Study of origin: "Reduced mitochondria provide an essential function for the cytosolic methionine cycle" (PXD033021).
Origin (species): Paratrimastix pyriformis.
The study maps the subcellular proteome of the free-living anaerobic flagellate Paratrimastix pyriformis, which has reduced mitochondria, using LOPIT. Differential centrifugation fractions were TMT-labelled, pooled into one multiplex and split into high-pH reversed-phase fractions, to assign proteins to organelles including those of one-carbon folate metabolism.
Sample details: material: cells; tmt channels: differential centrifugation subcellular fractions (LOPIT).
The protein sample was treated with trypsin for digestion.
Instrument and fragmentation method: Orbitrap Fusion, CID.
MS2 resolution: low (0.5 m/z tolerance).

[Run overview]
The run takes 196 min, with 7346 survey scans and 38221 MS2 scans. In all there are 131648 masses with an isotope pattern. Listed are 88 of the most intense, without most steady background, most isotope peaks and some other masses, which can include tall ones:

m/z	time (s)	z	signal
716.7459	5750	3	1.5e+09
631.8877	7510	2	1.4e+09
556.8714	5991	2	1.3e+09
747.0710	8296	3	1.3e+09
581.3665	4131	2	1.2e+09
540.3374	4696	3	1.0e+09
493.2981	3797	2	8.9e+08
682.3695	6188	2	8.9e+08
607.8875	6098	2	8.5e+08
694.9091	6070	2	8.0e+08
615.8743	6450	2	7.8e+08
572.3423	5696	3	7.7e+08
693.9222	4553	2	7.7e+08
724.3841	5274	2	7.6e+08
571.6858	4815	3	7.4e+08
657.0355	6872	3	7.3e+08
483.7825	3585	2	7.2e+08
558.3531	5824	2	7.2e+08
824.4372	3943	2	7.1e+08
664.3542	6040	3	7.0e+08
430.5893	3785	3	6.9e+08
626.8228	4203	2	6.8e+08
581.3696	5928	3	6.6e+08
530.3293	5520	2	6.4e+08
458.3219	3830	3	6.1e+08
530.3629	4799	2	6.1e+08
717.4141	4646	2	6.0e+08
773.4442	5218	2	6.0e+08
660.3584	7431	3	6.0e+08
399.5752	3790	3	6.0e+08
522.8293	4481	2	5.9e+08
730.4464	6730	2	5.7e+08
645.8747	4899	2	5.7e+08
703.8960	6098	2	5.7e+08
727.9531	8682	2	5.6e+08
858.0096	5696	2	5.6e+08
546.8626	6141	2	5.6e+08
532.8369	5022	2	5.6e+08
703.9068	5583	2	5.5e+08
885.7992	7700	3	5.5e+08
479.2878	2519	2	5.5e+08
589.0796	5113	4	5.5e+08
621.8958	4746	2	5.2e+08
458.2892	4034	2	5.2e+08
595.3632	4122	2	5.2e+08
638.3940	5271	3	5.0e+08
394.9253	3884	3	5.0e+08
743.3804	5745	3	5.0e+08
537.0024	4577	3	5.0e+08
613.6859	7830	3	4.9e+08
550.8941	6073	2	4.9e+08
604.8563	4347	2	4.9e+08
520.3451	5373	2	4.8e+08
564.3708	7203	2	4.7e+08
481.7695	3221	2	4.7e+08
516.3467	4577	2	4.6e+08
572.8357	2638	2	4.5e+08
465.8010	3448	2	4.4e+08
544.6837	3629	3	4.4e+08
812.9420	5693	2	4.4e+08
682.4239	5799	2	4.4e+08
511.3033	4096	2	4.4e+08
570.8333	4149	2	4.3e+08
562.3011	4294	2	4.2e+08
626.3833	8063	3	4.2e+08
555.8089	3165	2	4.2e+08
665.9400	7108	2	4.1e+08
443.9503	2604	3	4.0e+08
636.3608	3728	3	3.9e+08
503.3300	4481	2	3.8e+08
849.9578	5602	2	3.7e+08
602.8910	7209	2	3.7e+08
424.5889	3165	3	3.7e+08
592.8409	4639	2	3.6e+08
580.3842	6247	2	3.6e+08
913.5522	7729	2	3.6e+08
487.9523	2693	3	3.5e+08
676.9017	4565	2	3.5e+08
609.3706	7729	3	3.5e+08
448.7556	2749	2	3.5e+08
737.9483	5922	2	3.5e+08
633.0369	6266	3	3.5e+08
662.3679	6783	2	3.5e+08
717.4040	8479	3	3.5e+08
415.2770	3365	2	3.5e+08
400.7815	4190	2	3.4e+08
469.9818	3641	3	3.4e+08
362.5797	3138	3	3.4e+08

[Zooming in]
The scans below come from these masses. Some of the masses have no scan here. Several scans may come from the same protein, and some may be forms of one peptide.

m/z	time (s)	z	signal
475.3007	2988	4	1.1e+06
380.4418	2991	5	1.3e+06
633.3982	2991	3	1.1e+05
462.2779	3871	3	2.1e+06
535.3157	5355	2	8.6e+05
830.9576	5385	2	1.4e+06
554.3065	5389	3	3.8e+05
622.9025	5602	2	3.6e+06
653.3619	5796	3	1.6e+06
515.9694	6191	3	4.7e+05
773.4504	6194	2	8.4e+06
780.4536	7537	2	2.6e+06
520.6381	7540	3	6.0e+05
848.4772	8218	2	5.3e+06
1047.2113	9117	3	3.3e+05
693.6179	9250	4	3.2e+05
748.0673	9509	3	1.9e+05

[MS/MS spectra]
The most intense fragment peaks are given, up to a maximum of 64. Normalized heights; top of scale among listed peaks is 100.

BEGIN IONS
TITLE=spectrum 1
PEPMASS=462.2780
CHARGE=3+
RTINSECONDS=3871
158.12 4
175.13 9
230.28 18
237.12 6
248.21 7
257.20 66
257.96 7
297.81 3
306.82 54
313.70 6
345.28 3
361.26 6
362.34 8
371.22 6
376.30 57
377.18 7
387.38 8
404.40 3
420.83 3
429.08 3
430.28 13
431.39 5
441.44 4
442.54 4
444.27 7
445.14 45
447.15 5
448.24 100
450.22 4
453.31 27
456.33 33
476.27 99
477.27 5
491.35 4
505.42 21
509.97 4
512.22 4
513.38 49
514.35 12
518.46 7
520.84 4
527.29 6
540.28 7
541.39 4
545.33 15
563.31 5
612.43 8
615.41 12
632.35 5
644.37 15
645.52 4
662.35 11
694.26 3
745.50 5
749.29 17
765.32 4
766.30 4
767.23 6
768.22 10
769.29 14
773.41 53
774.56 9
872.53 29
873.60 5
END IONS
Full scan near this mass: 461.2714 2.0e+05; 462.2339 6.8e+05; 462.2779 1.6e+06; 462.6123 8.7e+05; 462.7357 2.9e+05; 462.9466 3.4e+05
Annotation:
m/z 376.30: y1+
m/z 513.38: y2+
m/z 257.20: y2++
m/z 612.43: y3+
m/z 306.82: y3++
m/z 371.22: y4++
m/z 420.83: y5++
m/z 520.84: y7++
m/z 345.28: b1+
m/z 444.27: b2+
m/z 545.33: b3+
m/z 644.37: b4+
m/z 773.41: b5+
m/z 387.38: b5++
m/z 872.53: b6+
m/z 505.42: b7++
m/z 527.29: b3-H2O+
m/z 456.33: p-H2O+++
m/z 377.18: y1+ iso1
m/z 514.35: y2+ iso1
m/z 645.52: b4+ iso1
m/z 774.56: b5+ iso1
m/z 873.60: b6+ iso1
Proposed peptide: (tmt)-DVTVEVHK(tmt)
Match confidence: 0.99
Next best: n/a
Protein: Protein ARV (PAPYR_5407, A0ABQ8UI20)

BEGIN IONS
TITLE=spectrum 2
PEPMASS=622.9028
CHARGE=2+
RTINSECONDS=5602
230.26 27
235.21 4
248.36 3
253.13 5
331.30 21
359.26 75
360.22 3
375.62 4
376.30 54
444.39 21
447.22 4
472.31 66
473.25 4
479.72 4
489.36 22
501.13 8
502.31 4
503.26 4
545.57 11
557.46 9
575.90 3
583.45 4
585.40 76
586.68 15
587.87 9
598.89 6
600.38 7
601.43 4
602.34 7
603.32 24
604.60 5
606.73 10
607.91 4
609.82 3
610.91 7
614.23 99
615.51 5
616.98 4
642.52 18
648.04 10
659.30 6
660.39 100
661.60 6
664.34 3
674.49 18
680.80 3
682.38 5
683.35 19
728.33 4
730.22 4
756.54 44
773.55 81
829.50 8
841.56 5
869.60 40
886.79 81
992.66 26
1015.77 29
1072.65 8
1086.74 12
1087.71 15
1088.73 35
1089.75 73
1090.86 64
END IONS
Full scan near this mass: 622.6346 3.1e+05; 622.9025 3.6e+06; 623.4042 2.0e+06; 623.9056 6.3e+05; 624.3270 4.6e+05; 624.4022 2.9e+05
Annotation:
m/z 376.30: y1+
m/z 489.36: y2+
m/z 603.32: y3+
m/z 660.39: y4+
m/z 773.55: y5+
m/z 886.79: y6+
m/z 359.26: b1+
m/z 472.31: b2+
m/z 585.40: b3+
m/z 642.52: b4+
m/z 756.54: b5+
m/z 869.60: b6+
m/z 331.30: a1+
m/z 444.39: a2+
m/z 557.46: a3+
m/z 841.56: a6+
m/z 614.23: p-H2O++
m/z 360.22: b1+ iso1
m/z 473.25: b2+ iso1
Proposed peptide: (tmt)-ELLGNIK(tmt)
Match confidence: 0.99
Next best: n/a
Protein: Uncharacterized protein (PAPYR_4138, A0ABQ8UKK4)

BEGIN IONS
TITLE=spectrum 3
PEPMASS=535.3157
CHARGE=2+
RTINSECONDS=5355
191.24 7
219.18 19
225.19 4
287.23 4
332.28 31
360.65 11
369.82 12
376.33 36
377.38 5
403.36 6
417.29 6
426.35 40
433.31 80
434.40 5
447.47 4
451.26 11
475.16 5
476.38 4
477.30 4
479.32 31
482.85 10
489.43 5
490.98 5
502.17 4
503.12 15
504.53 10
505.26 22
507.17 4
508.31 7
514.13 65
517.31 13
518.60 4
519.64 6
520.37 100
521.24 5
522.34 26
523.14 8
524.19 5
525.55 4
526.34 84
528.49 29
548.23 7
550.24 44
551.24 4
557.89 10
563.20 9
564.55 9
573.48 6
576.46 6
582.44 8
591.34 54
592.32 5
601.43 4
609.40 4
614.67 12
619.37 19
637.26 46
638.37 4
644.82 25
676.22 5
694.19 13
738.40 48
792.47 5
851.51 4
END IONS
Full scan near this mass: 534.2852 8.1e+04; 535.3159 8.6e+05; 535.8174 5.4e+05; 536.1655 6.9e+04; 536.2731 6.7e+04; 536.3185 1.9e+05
Annotation:
m/z 376.33: y1+
m/z 433.31: y2+
m/z 520.37: y3+
m/z 591.34: y4+
m/z 738.40: y5+
m/z 369.82: y5++
m/z 851.51: y6+
m/z 426.35: y6++
m/z 219.18: b2+
m/z 332.28: b3+
m/z 479.32: b4+
m/z 550.24: b5+
m/z 637.26: b6+
m/z 694.19: b7+
m/z 573.48: y4-H2O+
m/z 619.37: b6-H2O+
m/z 191.24: a2+
m/z 451.26: a4+
m/z 522.34: a5+
m/z 609.40: a6+
m/z 526.34: p-H2O++
m/z 377.38: y1+ iso1
m/z 434.40: y2+ iso1
m/z 521.24: y3+ iso1
m/z 551.24: b5+ iso1
m/z 592.32: y4+ iso1
m/z 638.37: b6+ iso1
Proposed peptide: AFLFASGK(tmt)
Match confidence: 0.99
Next best: n/a
Protein: Protein ARV (PAPYR_5407, A0ABQ8UI20)

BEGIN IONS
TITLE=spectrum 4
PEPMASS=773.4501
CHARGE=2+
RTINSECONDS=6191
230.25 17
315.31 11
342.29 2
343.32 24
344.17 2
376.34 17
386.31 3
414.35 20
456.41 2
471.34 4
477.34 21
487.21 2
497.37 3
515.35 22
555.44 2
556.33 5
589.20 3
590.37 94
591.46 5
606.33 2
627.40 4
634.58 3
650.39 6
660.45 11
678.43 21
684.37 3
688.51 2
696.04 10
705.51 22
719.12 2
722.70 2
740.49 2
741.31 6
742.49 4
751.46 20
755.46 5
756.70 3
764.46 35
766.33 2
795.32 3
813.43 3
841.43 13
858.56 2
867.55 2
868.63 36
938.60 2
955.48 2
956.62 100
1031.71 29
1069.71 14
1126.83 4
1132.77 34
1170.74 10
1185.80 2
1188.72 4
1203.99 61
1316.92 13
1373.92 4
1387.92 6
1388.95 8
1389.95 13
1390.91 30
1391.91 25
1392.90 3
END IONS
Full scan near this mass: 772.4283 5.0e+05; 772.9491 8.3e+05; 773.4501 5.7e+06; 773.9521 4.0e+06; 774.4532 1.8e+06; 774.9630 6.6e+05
Annotation:
m/z 376.34: y1+
m/z 477.34: y2+
m/z 590.37: y3+
m/z 705.51: y4+
m/z 868.63: y5+
m/z 1031.71: y6+
m/z 1132.77: y7+
m/z 1203.99: y8+
m/z 343.32: b1+
m/z 414.35: b2+
m/z 515.35: b3+
m/z 678.43: b4+
m/z 841.43: b5+
m/z 956.62: b6+
m/z 1069.71: b7+
m/z 1170.74: b8+
m/z 688.51: y4-NH3+
m/z 1185.80: y8-H2O+
m/z 497.37: b3-H2O+
m/z 660.45: b4-H2O+
m/z 938.60: b6-H2O+
m/z 315.31: a1+
m/z 386.31: a2+
m/z 650.39: a4+
m/z 764.46: p-H2O++
m/z 591.46: y3+ iso1
Proposed peptide: (tmt)-IATYYDITK(tmt)
Match confidence: 0.99
Next best: n/a
Protein: Uncharacterized protein (PAPYR_4138, A0ABQ8UKK4)

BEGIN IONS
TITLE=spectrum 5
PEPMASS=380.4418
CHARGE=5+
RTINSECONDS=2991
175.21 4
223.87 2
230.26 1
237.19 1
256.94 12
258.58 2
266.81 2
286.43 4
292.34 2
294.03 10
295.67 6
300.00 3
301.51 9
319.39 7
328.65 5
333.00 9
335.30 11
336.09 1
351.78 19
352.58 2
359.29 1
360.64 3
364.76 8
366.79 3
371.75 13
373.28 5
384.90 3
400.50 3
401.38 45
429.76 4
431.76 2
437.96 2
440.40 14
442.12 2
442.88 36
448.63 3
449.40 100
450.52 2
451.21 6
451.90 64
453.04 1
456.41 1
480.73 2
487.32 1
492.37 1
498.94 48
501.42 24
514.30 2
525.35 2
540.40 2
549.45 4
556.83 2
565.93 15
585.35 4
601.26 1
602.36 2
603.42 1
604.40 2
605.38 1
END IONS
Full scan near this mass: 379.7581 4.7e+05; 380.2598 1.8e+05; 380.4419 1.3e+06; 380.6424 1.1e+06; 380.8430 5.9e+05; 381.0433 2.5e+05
Annotation:
m/z 175.21: y1+
m/z 335.30: y3++
m/z 449.40: y5++
m/z 498.94: y6++
m/z 333.00: y6+++
m/z 549.45: y7++
m/z 351.78: b2++
m/z 401.38: b3++
m/z 451.90: b4++
m/z 501.42: b5++
m/z 565.93: b6++
m/z 440.40: y5-H2O++
m/z 294.03: y5-H2O+++ or b1++
Proposed peptide: (tmt)-K(tmt)DVTVEVHK(tmt)R
Match confidence: 0.99
Next best: n/a
Protein: Protein ARV (PAPYR_5407, A0ABQ8UI20)

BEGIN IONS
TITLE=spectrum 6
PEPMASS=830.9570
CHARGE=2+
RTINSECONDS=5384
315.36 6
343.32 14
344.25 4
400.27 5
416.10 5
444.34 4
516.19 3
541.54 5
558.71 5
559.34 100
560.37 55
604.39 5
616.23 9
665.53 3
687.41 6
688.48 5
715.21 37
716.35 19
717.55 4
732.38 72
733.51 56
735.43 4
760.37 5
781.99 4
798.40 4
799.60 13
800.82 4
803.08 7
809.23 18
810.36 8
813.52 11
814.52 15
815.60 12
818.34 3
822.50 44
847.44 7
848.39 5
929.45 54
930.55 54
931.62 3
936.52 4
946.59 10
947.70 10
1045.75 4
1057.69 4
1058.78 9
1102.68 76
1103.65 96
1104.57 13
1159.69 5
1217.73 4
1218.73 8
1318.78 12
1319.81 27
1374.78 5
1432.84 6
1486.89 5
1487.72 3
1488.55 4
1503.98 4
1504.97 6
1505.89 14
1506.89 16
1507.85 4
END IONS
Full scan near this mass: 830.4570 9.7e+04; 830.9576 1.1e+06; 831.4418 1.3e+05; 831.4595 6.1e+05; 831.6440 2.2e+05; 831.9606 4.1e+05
Annotation:
m/z 604.39: y5+
m/z 732.38: y6+
m/z 847.44: y7+
m/z 946.59: y8+
m/z 1045.75: y9+
m/z 1102.68: y10+
m/z 1318.78: y12+
m/z 343.32: b1+
m/z 444.34: b2+
m/z 559.34: b3+
m/z 616.23: b4+
m/z 715.21: b5+
m/z 814.52: b6+
m/z 929.45: b7+
m/z 1057.69: b8+
m/z 1486.89: b12+
m/z 315.36: a1+
m/z 687.41: a5+
m/z 716.35: b5+ iso1
m/z 848.39: y7+ iso1
m/z 1487.72: b12+ iso1
Proposed peptide: (tmt)-LTDGVVDQTSQLR
Match confidence: 0.99
Next best: n/a
Protein: Exocyst complex component (PAPYR_4236, A0ABQ8UMZ1)

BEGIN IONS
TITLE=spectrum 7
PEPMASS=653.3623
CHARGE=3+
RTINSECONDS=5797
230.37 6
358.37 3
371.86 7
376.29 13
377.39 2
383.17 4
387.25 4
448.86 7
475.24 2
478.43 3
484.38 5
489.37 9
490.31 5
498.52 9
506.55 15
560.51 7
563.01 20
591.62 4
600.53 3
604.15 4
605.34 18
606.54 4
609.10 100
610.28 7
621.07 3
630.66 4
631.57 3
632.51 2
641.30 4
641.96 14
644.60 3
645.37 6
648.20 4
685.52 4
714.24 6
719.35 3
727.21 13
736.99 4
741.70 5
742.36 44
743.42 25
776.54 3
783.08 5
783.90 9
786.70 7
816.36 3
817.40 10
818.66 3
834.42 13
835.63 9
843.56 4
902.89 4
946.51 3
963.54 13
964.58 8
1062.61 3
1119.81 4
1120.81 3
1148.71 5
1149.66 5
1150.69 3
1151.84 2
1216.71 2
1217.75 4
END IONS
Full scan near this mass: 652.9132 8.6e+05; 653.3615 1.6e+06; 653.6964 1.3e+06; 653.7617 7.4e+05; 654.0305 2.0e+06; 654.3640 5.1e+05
Annotation:
m/z 387.25: y3+
m/z 963.54: y8+
m/z 1062.61: y9+
m/z 560.51: y10++
m/z 1216.71: y11+
m/z 609.10: y11++
m/z 727.21: y13++
m/z 605.34: b3+
m/z 742.36: b4+
m/z 498.52: b7++
m/z 563.01: b8++
m/z 736.99: b11++
m/z 817.40: y7-NH3+
m/z 946.51: y8-NH3+
m/z 489.37: b7-H2O++
m/z 606.54: b3+ iso1
m/z 743.42: b4+ iso1
m/z 964.58: y8+ iso1
Proposed peptide: (tmt)-FEVHPGVEGQYVIVR
Match confidence: 0.99
Next best: n/a
Protein: Uncharacterized protein (PAPYR_4138, A0ABQ8UKK4)

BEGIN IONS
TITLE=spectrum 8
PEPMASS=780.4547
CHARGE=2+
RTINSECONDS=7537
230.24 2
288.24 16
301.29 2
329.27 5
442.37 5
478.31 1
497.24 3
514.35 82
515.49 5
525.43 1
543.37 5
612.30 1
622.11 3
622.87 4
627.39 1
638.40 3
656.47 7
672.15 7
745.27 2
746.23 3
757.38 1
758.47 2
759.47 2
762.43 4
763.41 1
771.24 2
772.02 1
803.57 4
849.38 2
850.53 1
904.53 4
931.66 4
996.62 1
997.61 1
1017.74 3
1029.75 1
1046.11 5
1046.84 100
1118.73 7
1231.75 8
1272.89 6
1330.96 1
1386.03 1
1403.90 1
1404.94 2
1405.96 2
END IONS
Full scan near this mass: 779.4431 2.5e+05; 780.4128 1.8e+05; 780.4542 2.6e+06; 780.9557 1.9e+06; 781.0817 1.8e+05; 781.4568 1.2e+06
Annotation:
m/z 288.24: y2+
m/z 514.35: y4+
m/z 904.53: y7+
m/z 1118.73: y9+
m/z 1231.75: y10+
m/z 329.27: b1+
m/z 442.37: b2+
m/z 543.37: b3+
m/z 656.47: b4+
m/z 803.57: b5+
m/z 931.66: b6+
m/z 1046.84: b7+
m/z 1272.89: b9+
m/z 497.24: y4-NH3+
m/z 525.43: b3-H2O+
m/z 638.40: b4-H2O+
m/z 301.29: a1+
Proposed peptide: (tmt)-VITIFQDPEIR
Match confidence: 0.99
Next best: n/a
Protein: Uncharacterized protein (PAPYR_4138, A0ABQ8UKK4)

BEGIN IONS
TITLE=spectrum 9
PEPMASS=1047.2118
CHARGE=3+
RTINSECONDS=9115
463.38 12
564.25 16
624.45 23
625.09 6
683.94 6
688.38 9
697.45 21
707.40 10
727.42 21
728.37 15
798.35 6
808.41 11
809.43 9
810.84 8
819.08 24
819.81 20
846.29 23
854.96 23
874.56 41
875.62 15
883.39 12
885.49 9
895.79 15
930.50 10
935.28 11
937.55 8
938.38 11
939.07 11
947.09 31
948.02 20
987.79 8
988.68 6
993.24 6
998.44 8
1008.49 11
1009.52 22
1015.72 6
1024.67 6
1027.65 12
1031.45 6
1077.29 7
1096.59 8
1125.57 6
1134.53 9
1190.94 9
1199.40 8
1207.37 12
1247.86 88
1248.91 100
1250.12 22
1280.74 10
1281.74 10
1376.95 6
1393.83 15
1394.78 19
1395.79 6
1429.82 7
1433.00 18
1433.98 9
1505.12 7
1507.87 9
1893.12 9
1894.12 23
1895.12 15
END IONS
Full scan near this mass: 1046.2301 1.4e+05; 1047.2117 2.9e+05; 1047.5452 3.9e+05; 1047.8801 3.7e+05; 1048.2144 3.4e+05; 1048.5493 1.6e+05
Annotation:
m/z 463.38: y2+
m/z 564.25: y3+
m/z 727.42: y4+
m/z 874.56: y5+
m/z 987.79: y6+
m/z 1247.86: y8+
m/z 624.45: y8++
m/z 1433.00: y10+
m/z 930.50: y14++
m/z 707.40: b5+
m/z 808.41: b6+
m/z 895.79: b7+
m/z 1008.49: b8+
m/z 1280.74: b11+
m/z 1393.83: b12+
m/z 697.45: b12++
m/z 1507.87: b13+
m/z 819.08: b14++
m/z 883.39: b16++
m/z 1893.12: b17+
m/z 947.09: b17++
m/z 1077.29: b19++
m/z 1207.37: b21++
m/z 1134.53: b10-H2O+
m/z 688.38: y9++ or b12-H2O++
m/z 875.62: y5+ iso1
m/z 988.68: y6+ iso1
m/z 1281.74: b11+ iso1
m/z 1433.98: y10+ iso1
Proposed peptide: (tmt)-AAGFMTSLSGQLNEAGQPYLFYTSK(tmt)
Match confidence: 0.99
Next best: n/a
Protein: Uncharacterized protein (PAPYR_4138, A0ABQ8UKK4)

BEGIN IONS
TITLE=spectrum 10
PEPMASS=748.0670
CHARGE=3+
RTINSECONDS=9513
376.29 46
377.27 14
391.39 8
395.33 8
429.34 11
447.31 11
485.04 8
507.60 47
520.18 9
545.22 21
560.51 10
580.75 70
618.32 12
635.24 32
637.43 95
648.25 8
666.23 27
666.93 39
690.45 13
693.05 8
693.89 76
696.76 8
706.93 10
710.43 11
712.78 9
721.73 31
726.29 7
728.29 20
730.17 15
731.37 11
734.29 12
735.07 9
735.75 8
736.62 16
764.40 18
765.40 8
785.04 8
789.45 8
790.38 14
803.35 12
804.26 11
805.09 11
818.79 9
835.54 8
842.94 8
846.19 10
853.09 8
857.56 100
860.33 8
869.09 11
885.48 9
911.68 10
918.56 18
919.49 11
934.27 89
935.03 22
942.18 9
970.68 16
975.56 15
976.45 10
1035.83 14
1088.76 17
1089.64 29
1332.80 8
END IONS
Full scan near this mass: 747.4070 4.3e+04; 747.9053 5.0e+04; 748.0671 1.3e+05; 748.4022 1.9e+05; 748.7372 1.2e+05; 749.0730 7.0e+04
Annotation:
m/z 376.29: y1+
m/z 635.24: y3+
m/z 764.40: y4+
m/z 734.29: b4+
m/z 918.56: b6+
m/z 975.56: b7+
m/z 1088.76: b8+
m/z 934.27: b14++
m/z 710.43: y10-H2O++
m/z 765.40: y4+ iso1
m/z 919.49: b6+ iso1
m/z 976.45: b7+ iso1
Proposed peptide: (tmt)-FLEDALGLNEFEQMK(tmt)
Match confidence: 0.99
Next best: n/a
Protein: Nucleotide exchange factor Fes1 domain-containing protein (PAPYR_10840, A0ABQ8U518)

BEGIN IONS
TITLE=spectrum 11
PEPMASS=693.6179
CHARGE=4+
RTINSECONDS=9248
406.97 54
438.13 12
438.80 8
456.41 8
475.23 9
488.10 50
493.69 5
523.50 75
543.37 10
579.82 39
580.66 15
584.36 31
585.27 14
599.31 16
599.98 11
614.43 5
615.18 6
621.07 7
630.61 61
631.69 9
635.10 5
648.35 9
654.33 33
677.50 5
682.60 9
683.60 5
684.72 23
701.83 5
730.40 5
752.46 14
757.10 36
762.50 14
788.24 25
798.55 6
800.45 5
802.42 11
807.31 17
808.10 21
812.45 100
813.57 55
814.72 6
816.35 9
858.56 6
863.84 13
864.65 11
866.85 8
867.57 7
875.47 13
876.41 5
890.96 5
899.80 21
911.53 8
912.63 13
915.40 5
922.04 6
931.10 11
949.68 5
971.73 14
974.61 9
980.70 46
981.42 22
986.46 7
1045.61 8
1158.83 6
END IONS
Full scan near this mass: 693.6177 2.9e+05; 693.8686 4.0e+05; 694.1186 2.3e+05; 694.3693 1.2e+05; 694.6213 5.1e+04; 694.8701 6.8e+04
Annotation:
m/z 584.36: y5+
m/z 812.45: y7+
m/z 406.97: y7++
m/z 911.53: y8+
m/z 456.41: y8++
m/z 599.31: y11++
m/z 635.10: y12++
m/z 757.10: y14++
m/z 863.84: y16++
m/z 899.80: y17++
m/z 762.50: b5+
m/z 875.47: b6+
m/z 974.61: b7+
m/z 1045.61: b8+
m/z 523.50: b8++
m/z 1158.83: b9+
m/z 630.61: b10++
m/z 752.46: b12++
m/z 788.24: b13++
m/z 816.35: b14++
m/z 866.85: b15++
m/z 931.10: b16++
m/z 980.70: b17++
m/z 922.04: b16-H2O++
m/z 971.73: b17-H2O++
m/z 807.31: y15++ or b14-H2O++
m/z 585.27: y5+ iso1
m/z 813.57: y7+ iso1
m/z 876.41: b6+ iso1
Proposed peptide: (tmt)-AMC(cam)LGIVAITDEAGTQVPMPLAQR
Match confidence: 0.90
Next best: n/a
Protein: Uncharacterized protein (PAPYR_4138, A0ABQ8UKK4)

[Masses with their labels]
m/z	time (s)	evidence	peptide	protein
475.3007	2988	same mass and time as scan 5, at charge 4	(tmt)-K(tmt)DVTVEVHK(tmt)R	Protein ARV (A0ABQ8UI20)
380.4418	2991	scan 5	(tmt)-K(tmt)DVTVEVHK(tmt)R	Protein ARV (A0ABQ8UI20)
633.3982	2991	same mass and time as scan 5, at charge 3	(tmt)-K(tmt)DVTVEVHK(tmt)R	Protein ARV (A0ABQ8UI20)
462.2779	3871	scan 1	(tmt)-DVTVEVHK(tmt)	Protein ARV (A0ABQ8UI20)
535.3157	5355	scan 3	AFLFASGK(tmt)	Protein ARV (A0ABQ8UI20)
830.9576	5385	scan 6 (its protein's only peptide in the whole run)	(tmt)-LTDGVVDQTSQLR	Exocyst complex component (A0ABQ8UMZ1) (rests on one peptide)
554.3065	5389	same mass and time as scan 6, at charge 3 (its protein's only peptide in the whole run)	(tmt)-LTDGVVDQTSQLR	Exocyst complex component (A0ABQ8UMZ1) (rests on one peptide)
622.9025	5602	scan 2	(tmt)-ELLGNIK(tmt)	Uncharacterized protein (A0ABQ8UKK4)
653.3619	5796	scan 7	(tmt)-FEVHPGVEGQYVIVR	Uncharacterized protein (A0ABQ8UKK4)
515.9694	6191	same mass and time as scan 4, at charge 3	(tmt)-IATYYDITK(tmt)	Uncharacterized protein (A0ABQ8UKK4)
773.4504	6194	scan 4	(tmt)-IATYYDITK(tmt)	Uncharacterized protein (A0ABQ8UKK4)
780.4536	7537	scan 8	(tmt)-VITIFQDPEIR	Uncharacterized protein (A0ABQ8UKK4)
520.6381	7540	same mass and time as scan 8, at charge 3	(tmt)-VITIFQDPEIR	Uncharacterized protein (A0ABQ8UKK4)
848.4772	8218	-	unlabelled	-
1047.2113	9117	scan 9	(tmt)-AAGFMTSLSGQLNEAGQPYLFYTSK(tmt)	Uncharacterized protein (A0ABQ8UKK4)
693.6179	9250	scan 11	(tmt)-AMC(cam)LGIVAITDEAGTQVPMPLAQR	Uncharacterized protein (A0ABQ8UKK4)
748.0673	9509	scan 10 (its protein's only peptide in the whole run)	(tmt)-FLEDALGLNEFEQMK(tmt)	Nucleotide exchange factor Fes1 domain-containing protein (A0ABQ8U518) (rests on one peptide)

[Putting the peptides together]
- Scans 1, 3 and 5: 3 peptides of Protein ARV (PAPYR_5407, A0ABQ8UI20). These scans cover residues 394-401 and 427-436 of its 508 residues.
- Scans 2, 4, 7, 8, 9 and 11: 6 peptides of Uncharacterized protein (PAPYR_4138, A0ABQ8UKK4). These scans cover residues 102-112, 124-148, 422-436, 452-458, 1063-1071 and 1139-1162 of its 1290 residues.